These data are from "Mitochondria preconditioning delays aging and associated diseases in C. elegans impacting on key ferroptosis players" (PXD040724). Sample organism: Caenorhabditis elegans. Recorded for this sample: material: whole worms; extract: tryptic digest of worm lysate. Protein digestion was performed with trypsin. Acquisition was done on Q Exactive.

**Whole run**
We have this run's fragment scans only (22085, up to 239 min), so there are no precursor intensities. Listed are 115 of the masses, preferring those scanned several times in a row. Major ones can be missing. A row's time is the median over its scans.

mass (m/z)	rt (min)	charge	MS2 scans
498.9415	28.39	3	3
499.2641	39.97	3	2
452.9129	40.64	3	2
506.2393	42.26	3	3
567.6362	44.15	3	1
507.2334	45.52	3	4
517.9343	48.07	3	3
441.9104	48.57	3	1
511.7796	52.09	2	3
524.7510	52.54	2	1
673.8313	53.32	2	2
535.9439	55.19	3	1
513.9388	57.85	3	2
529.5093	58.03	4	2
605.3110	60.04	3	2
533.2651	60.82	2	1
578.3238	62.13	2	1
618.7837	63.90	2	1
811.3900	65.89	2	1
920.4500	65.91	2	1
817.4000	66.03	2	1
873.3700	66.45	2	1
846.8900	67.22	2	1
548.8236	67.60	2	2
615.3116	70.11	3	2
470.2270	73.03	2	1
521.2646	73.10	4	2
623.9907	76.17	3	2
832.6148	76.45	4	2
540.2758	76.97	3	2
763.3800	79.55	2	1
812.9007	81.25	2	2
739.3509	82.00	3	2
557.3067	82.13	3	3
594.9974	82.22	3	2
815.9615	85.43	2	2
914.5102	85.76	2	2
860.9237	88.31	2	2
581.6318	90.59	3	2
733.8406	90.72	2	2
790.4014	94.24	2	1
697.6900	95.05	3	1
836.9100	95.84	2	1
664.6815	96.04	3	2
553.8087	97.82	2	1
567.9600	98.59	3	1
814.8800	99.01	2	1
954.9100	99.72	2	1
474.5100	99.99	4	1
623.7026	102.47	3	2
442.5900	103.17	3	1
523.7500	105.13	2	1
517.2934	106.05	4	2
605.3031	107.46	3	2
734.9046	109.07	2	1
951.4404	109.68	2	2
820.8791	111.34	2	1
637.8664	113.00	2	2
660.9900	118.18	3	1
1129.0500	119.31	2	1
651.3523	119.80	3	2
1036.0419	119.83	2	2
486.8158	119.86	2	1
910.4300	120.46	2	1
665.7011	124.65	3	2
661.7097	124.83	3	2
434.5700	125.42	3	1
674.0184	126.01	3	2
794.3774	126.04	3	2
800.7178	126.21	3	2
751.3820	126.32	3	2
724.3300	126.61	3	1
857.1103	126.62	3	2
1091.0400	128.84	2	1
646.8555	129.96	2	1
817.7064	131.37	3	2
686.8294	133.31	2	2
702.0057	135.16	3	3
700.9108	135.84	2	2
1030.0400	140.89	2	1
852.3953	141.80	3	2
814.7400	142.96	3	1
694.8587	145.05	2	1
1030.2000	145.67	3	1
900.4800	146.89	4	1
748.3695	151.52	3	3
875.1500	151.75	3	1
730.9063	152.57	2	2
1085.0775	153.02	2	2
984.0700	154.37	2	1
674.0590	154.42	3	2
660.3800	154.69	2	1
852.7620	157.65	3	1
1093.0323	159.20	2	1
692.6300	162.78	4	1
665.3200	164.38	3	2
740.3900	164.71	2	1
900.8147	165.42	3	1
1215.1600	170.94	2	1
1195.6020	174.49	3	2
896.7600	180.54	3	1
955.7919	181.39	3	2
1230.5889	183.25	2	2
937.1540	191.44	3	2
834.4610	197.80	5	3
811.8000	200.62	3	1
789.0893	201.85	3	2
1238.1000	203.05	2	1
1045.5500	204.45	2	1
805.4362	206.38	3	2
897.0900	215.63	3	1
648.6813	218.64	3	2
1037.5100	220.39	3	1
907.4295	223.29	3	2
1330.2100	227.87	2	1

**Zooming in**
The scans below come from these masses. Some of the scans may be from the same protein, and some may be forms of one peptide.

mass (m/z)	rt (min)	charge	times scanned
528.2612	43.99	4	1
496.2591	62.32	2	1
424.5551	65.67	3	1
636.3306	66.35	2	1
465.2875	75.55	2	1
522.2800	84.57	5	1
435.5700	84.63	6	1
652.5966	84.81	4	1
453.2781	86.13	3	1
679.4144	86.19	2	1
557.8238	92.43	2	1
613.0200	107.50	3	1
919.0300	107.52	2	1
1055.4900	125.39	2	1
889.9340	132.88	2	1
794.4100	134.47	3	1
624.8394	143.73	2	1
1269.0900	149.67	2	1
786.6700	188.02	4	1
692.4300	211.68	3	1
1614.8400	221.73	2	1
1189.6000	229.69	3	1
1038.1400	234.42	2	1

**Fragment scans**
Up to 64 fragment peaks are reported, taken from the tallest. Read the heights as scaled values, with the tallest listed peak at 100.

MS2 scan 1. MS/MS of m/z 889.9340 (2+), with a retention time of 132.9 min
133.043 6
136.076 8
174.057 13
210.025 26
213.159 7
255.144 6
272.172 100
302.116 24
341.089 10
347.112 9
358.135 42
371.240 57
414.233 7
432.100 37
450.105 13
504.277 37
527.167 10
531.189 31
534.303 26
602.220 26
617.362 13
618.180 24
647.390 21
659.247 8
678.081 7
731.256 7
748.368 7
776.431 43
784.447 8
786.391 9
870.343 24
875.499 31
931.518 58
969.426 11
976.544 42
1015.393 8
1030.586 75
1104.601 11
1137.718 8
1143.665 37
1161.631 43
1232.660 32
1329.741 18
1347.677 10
Leading candidate: EC(cam)C(cam)WLVSNIIAGTQK
Probability correct: 90%
Peak labels:
504.277  y5
617.362  y6
931.518  y9
1030.586  y10
1143.665  y11
1329.741  y12
450.105  b3
414.233  y8-NH3^2
432.100  b3-H2O
618.180  b4-H2O
731.256  b5-H2O
133.043  immonium C(cam)

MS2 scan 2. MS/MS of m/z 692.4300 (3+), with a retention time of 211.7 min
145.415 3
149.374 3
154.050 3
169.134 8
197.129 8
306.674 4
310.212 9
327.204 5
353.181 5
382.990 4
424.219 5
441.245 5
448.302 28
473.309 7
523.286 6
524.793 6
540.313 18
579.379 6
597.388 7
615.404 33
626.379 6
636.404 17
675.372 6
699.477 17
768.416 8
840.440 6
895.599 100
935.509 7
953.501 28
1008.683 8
Leading candidate: QIQAVLDANLLPVLINVLK isolated at M+1
Probability correct: 90%
Peak labels:
473.309  y4
699.477  y6
895.599  y8
448.302  y8^2
1008.683  y9
441.245  b4
540.313  b5
953.501  b9
353.181  b3-NH3
424.219  b4-NH3
523.286  b5-NH3
169.134  int(PV-CO)
197.129  int(PV)
310.212  int(LPV)
327.204  int(INV)
636.404  int(PVLINV)

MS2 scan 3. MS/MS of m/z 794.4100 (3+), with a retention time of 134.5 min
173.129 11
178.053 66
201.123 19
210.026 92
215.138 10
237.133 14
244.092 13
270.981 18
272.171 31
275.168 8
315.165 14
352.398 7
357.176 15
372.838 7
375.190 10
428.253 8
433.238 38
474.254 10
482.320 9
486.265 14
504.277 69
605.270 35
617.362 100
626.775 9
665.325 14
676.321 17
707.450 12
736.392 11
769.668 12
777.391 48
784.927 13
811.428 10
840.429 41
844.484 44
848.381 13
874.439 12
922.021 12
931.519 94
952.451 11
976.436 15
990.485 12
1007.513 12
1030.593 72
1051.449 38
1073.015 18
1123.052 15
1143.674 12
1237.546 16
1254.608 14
Leading candidate: SSSIVKEC(cam)C(cam)WLVSNIIAGTQK isolated at M+1
Probability correct: 99%
Peak labels:
275.168  y2
433.238  y4
504.277  y5
617.362  y6
844.484  y8
931.519  y9
1030.593  y10
1143.674  y11
375.190  b4
474.254  b5
1051.449  b9
1237.546  b10
486.265  y5-H2O
736.392  y13-H2O^2
244.092  b3-H2O
357.176  b4-H2O
173.129  int(SI-CO)
201.123  int(SI)
315.165  int(SNI)
428.253  int(SNII)

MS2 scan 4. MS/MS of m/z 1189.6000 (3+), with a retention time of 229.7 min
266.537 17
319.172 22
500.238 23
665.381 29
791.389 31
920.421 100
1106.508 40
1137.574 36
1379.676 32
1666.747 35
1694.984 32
Leading candidate: VYIDDGLISLIVEELQTDAVIC(cam)SVENGGMLGSR isolated at M+1
Probability correct: 55%
Peak labels:
319.172  y3
791.389  y8
920.421  y9
1106.508  y11
500.238  int(EELQ)

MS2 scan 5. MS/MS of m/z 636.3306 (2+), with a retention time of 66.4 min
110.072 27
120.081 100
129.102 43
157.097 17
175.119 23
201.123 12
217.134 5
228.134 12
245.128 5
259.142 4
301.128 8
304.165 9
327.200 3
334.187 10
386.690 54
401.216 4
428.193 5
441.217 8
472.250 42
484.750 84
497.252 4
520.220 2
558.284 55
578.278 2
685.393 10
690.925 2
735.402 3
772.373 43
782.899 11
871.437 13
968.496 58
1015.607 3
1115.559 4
Leading candidate: GVFPVHYPAER
Probability correct: 99%
Peak labels:
175.119  y1
472.250  y4
772.373  y6
386.690  y6^2
871.437  y7
1115.559  y9
558.284  y9^2
157.097  b2
304.165  b3
401.216  b4
968.496  b9
484.750  b9^2
129.102  a2
217.134  int(FP-CO)
245.128  int(FP)
301.128  int(HY)
334.187  int(PVH)
497.252  int(PVHY)
110.072  immonium H
120.081  immonium F

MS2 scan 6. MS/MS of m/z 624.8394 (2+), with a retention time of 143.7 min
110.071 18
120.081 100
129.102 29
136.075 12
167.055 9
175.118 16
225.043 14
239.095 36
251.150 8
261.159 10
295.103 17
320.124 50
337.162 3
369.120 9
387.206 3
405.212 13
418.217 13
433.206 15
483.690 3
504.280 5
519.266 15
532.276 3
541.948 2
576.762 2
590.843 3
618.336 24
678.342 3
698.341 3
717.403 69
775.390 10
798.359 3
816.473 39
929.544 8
Leading candidate: GDFLVVVTGWR
Probability correct: 99%
Peak labels:
175.118  y1
418.217  y3
519.266  y4
618.336  y5
717.403  y6
816.473  y7
929.544  y8
320.124  b3
433.206  b4
532.276  b5
405.212  a4
504.280  a5
261.159  int(FL)
120.081  immonium F

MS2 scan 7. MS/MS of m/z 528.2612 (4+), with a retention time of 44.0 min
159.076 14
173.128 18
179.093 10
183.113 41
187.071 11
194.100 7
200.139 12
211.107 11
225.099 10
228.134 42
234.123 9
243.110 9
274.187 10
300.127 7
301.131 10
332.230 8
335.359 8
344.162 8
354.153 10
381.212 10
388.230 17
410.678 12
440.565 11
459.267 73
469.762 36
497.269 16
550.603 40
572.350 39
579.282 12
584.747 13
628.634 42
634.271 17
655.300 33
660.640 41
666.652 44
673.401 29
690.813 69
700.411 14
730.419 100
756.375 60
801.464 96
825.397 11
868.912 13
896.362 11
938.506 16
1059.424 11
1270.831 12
Leading candidate: LNFSHGSHEYHAGTIANVR
Probability correct: 99%
Peak labels:
274.187  y2
388.230  y3
459.267  y4
572.350  y5
673.401  y6
730.419  y7
801.464  y8
938.506  y9
469.762  y9^2
756.375  y14^2
579.282  y16^3
228.134  b2
655.300  b11^2
690.813  b12^2
211.107  b2-NH3
200.139  a2
159.076  int(GT)
225.099  int(SH)
301.131  int(YH)

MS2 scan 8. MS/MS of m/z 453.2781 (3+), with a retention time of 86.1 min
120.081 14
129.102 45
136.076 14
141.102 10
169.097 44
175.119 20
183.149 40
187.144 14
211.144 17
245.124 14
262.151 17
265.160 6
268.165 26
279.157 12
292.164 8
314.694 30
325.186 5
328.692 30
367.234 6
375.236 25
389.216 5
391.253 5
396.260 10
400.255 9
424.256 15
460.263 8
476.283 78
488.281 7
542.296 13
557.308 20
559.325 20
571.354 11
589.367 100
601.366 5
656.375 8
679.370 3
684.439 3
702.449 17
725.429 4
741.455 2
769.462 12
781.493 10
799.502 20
Leading candidate: YKPAVPILTISR
Probability correct: 98%
Peak labels:
175.119  y1
262.151  y2
375.236  y3
476.283  y4
589.367  y5
702.449  y6
799.502  y7
400.255  y7^2
292.164  b2
389.216  b3
559.325  b5
656.375  b6
328.692  b6^2
769.462  b7
245.124  y2-NH3
571.354  y5-H2O
684.439  y6-H2O
781.493  y7-H2O
391.253  y7-H2O^2
542.296  b5-NH3
141.102  int(PA-CO)
169.097  int(PA)
183.149  int(PI-CO)
211.144  int(PI)
268.165  int(PAV)
396.260  int(KPAV)
136.076  immonium Y

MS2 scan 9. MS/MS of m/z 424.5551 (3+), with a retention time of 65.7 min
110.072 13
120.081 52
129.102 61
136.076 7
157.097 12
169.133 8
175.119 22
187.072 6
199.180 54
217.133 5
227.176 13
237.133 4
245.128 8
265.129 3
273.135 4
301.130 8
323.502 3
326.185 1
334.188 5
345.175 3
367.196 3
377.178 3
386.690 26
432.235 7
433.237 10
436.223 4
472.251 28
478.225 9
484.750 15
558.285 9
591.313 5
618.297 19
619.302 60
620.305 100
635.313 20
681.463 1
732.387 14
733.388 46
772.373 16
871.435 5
Same neutral mass as scan 5, at another charge. Shared peaks include scan 5's b2, b9^2, y1, y4, y6, y6^2, y7 and y9^2.
Leading candidate: GVFPVHYPAER
Probability correct: 99%
Peak labels:
175.119  y1
472.251  y4
635.313  y5
772.373  y6
386.690  y6^2
871.435  y7
436.223  y7^2
323.502  y8^3
558.285  y9^2
157.097  b2
484.750  b9^2
129.102  a2
217.133  int(FP-CO)
237.133  int(VH)
245.128  int(FP)
273.135  int(HY-CO)
301.130  int(HY)
334.188  int(PVH)
110.072  immonium H
120.081  immonium F
136.076  immonium Y

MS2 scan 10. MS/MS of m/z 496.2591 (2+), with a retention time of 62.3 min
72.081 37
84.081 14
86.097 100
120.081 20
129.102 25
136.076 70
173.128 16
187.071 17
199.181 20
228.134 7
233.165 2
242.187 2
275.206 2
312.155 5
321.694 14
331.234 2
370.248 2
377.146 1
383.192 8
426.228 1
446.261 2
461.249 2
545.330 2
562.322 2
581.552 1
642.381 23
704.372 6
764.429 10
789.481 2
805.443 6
Leading candidate: GEYPVDALK
Probability correct: 99%
Peak labels:
331.234  y3
446.261  y4
545.330  y5
642.381  y6
321.694  y6^2
805.443  y7
187.071  b2
129.102  y1-H2O
242.187  y2-H2O
312.155  int(PVD)
383.192  int(PVDA)
72.081  immonium V
84.081  immonium K-NH3
86.097  immonium L/I
136.076  immonium Y

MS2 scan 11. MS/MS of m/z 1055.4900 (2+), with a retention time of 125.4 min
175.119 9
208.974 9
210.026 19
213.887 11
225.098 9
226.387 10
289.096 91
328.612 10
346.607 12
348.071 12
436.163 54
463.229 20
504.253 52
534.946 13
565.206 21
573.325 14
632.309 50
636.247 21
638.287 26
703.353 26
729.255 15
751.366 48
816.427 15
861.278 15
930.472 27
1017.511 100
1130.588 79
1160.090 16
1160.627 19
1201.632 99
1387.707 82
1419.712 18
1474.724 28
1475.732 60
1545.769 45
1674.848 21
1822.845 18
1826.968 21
Leading candidate: C(cam)QFEASWALSNLAQGGTNR
Probability correct: 99%
Peak labels:
175.119  y1
504.253  y5
632.309  y6
703.353  y7
816.427  y8
930.472  y9
1017.511  y10
1130.588  y11
1201.632  y12
1387.707  y13
1474.724  y14
1545.769  y15
289.096  b2
436.163  b3
565.206  b4
636.247  b5

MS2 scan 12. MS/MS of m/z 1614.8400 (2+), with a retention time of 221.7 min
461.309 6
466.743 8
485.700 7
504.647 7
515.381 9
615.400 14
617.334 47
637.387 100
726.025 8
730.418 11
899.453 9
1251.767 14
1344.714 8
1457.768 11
Leading candidate: TLGNVATGNDSLTQAVIDLGSLDEILPLMEK isolated at M+1
Probability correct: 40%
Alternatives: TLGN(deam)VATGNDSLTQAVIDLGSLDEILPLMEK 10%; TLGNVATGN(deam)DSLTQAVIDLGSLDEILPLMEK 5%
A deamidated peptide is hard to tell from a heavier isotope of the unmodified one.
Peak labels, assuming the first:
617.334  y5
730.418  y6
1344.714  y12
1457.768  y13

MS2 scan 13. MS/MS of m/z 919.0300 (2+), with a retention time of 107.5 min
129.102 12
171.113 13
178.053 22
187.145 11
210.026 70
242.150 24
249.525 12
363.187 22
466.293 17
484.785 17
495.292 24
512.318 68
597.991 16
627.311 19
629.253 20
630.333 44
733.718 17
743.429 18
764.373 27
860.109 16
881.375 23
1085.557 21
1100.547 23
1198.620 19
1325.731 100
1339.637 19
Leading candidate: KGVNLPGTIVDLPAVSEK
Probability correct: 60%
Peak labels:
363.187  y3
743.429  y7
1325.731  y13
512.318  b5
129.102  y1-H2O
495.292  b5-NH3

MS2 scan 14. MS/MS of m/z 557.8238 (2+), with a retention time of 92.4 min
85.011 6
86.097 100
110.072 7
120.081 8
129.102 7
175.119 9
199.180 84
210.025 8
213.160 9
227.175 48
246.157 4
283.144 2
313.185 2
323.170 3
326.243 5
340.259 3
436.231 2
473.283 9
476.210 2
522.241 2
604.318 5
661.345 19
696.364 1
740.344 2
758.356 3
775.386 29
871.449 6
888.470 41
Leading candidate: LILNGMNIAR
Probability correct: 99%
Peak labels:
175.119  y1
246.157  y2
473.283  y4
604.318  y5
661.345  y6
775.386  y7
888.470  y8
227.175  b2
340.259  b3
758.356  y7-NH3
871.449  y8-NH3
436.231  y8-NH3^2
199.180  a2
86.097  immonium L/I

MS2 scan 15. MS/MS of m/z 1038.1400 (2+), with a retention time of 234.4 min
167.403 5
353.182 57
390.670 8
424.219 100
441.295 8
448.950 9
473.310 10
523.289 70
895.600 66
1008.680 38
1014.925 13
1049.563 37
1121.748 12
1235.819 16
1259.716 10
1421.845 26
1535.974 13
Leading candidate: QIQAVLDANLLPVLINVLK isolated at M+1
Probability correct: 60%
Alternatives: Q(deam)IQAVLDANLLPVLINVLK 25%
A deamidated peptide is hard to tell from a heavier isotope of the unmodified one.
Peak labels, assuming the first:
473.310  y4
895.600  y8
1008.680  y9
1121.748  y10
1235.819  y11
1421.845  y13
353.182  b3-NH3
424.219  b4-NH3
523.289  b5-NH3
1049.563  b10-NH3
1259.716  b12-NH3

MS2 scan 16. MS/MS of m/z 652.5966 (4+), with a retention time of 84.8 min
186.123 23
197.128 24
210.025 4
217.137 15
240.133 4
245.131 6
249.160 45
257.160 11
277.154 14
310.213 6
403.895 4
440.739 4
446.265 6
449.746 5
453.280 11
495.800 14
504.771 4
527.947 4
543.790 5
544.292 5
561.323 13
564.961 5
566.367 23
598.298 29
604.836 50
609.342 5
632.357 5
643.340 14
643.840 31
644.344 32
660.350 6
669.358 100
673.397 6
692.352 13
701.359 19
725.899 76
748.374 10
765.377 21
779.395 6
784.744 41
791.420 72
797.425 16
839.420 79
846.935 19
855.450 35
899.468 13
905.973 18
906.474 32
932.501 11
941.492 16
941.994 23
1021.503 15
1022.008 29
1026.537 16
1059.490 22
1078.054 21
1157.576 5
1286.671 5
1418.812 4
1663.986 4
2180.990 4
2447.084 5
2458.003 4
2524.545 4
Leading candidate: AGKPVIC(cam)ATQMLESMVHKPRPTR
Probability correct: 99%
Peak labels:
446.265  y7^2
495.800  y8^2
561.323  y9^2
604.836  y10^2
669.358  y11^2
725.899  y12^2
791.420  y13^2
527.947  y13^3
855.450  y14^2
905.973  y15^2
941.492  y16^2
1021.503  y17^2
1078.054  y18^2
257.160  b3
453.280  b5
566.367  b6
797.425  b8
449.746  b9^2
1026.537  b10
1157.576  b11
609.342  y5-NH3
660.350  y11-H2O^2
846.935  y14-NH3^2
240.133  b3-NH3
440.739  b9-H2O^2
504.771  b10-H2O^2
186.123  int(GK)
197.128  int(PV)
217.137  int(ML-CO)
245.131  int(ML)
310.213  int(PVI)
906.474  y15^2 M+1
941.994  y16^2 M+1
1022.008  y17^2 M+1

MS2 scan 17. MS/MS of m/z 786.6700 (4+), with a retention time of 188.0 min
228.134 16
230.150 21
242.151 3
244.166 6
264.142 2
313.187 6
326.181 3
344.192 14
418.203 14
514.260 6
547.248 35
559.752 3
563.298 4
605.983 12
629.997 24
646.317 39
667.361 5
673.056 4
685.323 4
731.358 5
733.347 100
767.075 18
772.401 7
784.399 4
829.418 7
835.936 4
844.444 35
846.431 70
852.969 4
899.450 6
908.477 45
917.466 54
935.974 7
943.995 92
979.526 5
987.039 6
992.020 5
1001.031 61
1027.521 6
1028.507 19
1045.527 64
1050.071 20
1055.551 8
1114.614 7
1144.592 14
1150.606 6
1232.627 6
Leading candidate: TKNPPIDEVIHC(cam)GLLQALVQALSVENER
Probability correct: 99%
Peak labels:
418.203  y3
547.248  y4
646.317  y5
733.347  y6
846.431  y7
917.466  y8
1045.527  y9
1144.592  y10
230.150  b2
344.192  b3
731.358  b13^2
844.444  b15^2
563.298  b15^3
908.477  b16^2
605.983  b16^3
943.995  b17^2
667.361  b18^3
1050.071  b19^2
899.450  y8-H2O
1027.521  y9-H2O
1028.507  y9-NH3
514.260  y9-H2O^2
326.181  b3-H2O
835.936  b15-NH3^2
992.020  b18-NH3^2
228.134  int(VQ)
242.151  int(LQ)
313.187  int(LQA)

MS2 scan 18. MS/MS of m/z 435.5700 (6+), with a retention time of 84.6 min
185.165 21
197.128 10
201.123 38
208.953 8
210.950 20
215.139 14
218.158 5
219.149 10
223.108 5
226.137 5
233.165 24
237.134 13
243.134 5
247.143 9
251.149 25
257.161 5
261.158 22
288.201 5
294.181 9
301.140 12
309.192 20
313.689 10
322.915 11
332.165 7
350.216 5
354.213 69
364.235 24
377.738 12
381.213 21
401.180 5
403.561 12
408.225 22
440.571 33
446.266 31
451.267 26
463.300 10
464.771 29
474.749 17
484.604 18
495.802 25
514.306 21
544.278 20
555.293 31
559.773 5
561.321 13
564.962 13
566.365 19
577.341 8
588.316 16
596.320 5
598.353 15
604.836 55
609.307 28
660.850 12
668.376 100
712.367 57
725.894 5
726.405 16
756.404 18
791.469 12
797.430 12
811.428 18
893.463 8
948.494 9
Leading candidate: AGKPVIC(cam)ATQMLESMVHKPRPTR isolated at M+1
Probability correct: 98%
Peak labels:
313.689  y5^2
377.738  y6^2
446.266  y7^2
495.802  y8^2
561.321  y9^2
604.836  y10^2
403.561  y10^3
725.894  y12^2
257.161  b3
354.213  b4
566.365  b6
797.430  b8
596.320  y10-NH3^2
660.850  y11-NH3^2

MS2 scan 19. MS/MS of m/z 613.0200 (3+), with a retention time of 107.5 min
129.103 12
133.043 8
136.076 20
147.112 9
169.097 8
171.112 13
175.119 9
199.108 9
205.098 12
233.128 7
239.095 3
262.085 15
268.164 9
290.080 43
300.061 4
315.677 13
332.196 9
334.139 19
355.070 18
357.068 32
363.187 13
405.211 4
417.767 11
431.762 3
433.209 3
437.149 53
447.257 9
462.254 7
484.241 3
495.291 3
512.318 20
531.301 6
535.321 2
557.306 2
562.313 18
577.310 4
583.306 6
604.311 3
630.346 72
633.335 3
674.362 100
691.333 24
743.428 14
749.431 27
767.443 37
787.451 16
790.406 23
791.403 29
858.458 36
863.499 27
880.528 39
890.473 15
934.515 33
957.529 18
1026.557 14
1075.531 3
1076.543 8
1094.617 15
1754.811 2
Leading candidate: KGVNLPGTIVDLPAVSEK
Probability correct: 99%
Peak labels:
147.112  y1
363.187  y3
462.254  y4
630.346  y6
315.677  y6^2
743.428  y7
858.458  y8
957.529  y9
512.318  b5
767.443  b8
880.528  b9
1094.617  b11
129.103  y1-H2O
169.097  b2-NH3
268.164  b3-NH3
495.291  b5-NH3
749.431  b8-H2O
863.499  b9-NH3
431.762  b9-H2O^2
484.241  int(PAVSE)
583.306  int(PGTIVD)
Another precursor seems to contribute: FGEVVC(cam)AWVR (2+, m/z 611.80): y1 175.119, b2 205.098, b3 334.139, b4 433.209, y4 531.301, y5 691.333, y6 790.406, y9 1075.531

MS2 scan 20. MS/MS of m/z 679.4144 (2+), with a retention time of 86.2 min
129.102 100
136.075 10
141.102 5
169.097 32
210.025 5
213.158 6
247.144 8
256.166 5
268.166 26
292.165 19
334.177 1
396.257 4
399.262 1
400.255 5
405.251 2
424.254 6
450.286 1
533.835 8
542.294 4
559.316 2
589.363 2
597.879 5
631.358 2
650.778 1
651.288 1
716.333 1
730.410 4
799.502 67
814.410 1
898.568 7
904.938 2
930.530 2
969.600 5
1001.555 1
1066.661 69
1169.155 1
The same neutral mass as scan 8, in a different charge state and at about the same time. The peaks in common include that scan's b2, b5, y5, y7 and y7^2.
Leading candidate: YKPAVPILTISR
Probability correct: 99%
Peak labels:
589.363  y5
799.502  y7
400.255  y7^2
898.568  y8
969.600  y9
1066.661  y10
533.835  y10^2
597.879  y11^2
292.165  b2
559.316  b5
542.294  b5-NH3
141.102  int(PA-CO)
169.097  int(PA)
268.166  int(PAV)
396.257  int(KPAV)
136.075  immonium Y

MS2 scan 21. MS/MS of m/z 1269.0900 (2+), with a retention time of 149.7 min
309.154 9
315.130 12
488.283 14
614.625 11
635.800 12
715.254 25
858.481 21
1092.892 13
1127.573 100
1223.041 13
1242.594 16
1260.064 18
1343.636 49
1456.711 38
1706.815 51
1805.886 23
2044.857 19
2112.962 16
Leading candidate: QDAC(cam)WAVSYLTDGPDEQIELAR
Probability correct: 90%
Peak labels:
488.283  y4
858.481  y7
1127.573  y10
1242.594  y11
1343.636  y12
1456.711  y13
1706.815  y15
1805.886  y16
315.130  b3
715.254  b6-NH3
1260.064  prec-H2O^2

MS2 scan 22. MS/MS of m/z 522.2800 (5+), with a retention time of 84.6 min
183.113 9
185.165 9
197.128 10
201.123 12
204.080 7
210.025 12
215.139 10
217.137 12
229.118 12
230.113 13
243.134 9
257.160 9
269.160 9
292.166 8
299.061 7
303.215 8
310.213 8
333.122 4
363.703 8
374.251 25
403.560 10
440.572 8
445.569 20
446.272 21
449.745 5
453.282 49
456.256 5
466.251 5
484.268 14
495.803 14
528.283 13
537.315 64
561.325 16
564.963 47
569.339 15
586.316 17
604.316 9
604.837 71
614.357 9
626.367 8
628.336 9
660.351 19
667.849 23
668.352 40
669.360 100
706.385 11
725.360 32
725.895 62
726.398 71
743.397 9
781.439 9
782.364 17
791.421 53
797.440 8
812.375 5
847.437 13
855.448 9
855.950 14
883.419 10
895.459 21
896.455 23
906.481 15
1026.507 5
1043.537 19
Same neutral mass as scan 16, in a different charge state and at about the same time. The peaks in common include that scan's y7^2, y8^2, y9^2, y10^2, y11^2, y12^2, y13^2 and y14^2.
Leading candidate: AGKPVIC(cam)ATQMLESMVHKPRPTR
Probability correct: 99%
Peak labels:
626.367  y5
446.272  y7^2
495.803  y8^2
561.325  y9^2
604.837  y10^2
403.560  y10^3
669.360  y11^2
725.895  y12^2
484.268  y12^3
791.421  y13^2
855.448  y14^2
604.316  y15^3
257.160  b3
453.282  b5
726.398  b7
363.703  b7^2
797.440  b8
449.745  b9^2
660.351  y11-H2O^2
197.128  int(PV)
215.139  int(LE-CO)
230.113  int(TQ)
243.134  int(LE)
310.213  int(PVI)
333.122  int(C(cam)AT)
855.950  y14^2 M+1

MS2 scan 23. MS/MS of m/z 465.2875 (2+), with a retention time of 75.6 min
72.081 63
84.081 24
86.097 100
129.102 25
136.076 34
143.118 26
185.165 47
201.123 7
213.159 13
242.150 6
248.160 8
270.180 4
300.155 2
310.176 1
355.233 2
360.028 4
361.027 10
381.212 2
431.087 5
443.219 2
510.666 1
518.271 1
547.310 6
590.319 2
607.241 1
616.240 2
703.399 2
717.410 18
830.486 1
Leading candidate: VIGIALDTK
Probability correct: 99%
Peak labels:
248.160  y2
547.310  y5
717.410  y7
213.159  b2
270.180  b3
129.102  y1-H2O
185.165  a2
242.150  int(GIA)
300.155  int(ALD)
355.233  int(IGIA)
72.081  immonium V
84.081  immonium K-NH3
86.097  immonium L/I

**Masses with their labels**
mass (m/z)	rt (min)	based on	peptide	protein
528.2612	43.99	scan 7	LNFSHGSHEYHAGTIANVR	pyk-1
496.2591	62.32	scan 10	GEYPVDALK	pyk-1
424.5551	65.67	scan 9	GVFPVHYPAER	pyk-1
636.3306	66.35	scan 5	GVFPVHYPAER	pyk-1
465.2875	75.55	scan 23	VIGIALDTK	pyk-1
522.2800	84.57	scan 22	AGKPVIC(cam)ATQMLESMVHKPRPTR	pyk-1
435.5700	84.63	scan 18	AGKPVIC(cam)ATQMLESMVHKPRPTR isolated at M+1	pyk-1
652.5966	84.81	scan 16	AGKPVIC(cam)ATQMLESMVHKPRPTR	pyk-1
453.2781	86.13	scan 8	YKPAVPILTISR	pyk-1
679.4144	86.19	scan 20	YKPAVPILTISR	pyk-1
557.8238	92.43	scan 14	LILNGMNIAR	pyk-1
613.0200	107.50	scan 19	KGVNLPGTIVDLPAVSEK	pyk-1
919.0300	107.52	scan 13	KGVNLPGTIVDLPAVSEK (uncertain)	pyk-1, if the peptide is right
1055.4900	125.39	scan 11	C(cam)QFEASWALSNLAQGGTNR	ima-2
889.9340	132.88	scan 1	EC(cam)C(cam)WLVSNIIAGTQK	ima-2
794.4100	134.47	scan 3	SSSIVKEC(cam)C(cam)WLVSNIIAGTQK isolated at M+1	ima-2
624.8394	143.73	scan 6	GDFLVVVTGWR	pyk-1
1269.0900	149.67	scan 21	QDAC(cam)WAVSYLTDGPDEQIELAR	ima-2
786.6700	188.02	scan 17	TKNPPIDEVIHC(cam)GLLQALVQALSVENER	ima-2
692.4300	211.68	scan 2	QIQAVLDANLLPVLINVLK isolated at M+1	ima-2
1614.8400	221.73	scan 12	TLGNVATGNDSLTQAVIDLGSLDEILPLMEK isolated at M+1 (only a guess)	ima-2, if the peptide is right
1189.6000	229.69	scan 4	VYIDDGLISLIVEELQTDAVIC(cam)SVENGGMLGSR isolated at M+1 (uncertain)	pyk-1, if the peptide is right
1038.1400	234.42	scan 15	QIQAVLDANLLPVLINVLK isolated at M+1 (uncertain)	ima-2

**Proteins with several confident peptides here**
- Scans 1, 2, 3, 11, 15, 17 and 21: 6 peptides of Importin subunit alpha-2 (ima-2, P91276). These scans cover residues 120-147, 279-300, 358-397 and 403-421 of its 531 residues. Scan 12 may belong here too.
- Scans 5, 6, 7, 8, 9, 10, 14, 16, 18, 19, 20, 22 and 23: 9 peptides of Pyruvate kinase (pyk-1, O17836). These scans cover residues 99-127, 138-146, 238-255, 351-373, 399-407, 475-486, 499-509 and 537-547 of its 562 residues. Scans 4 and 13 may belong here too.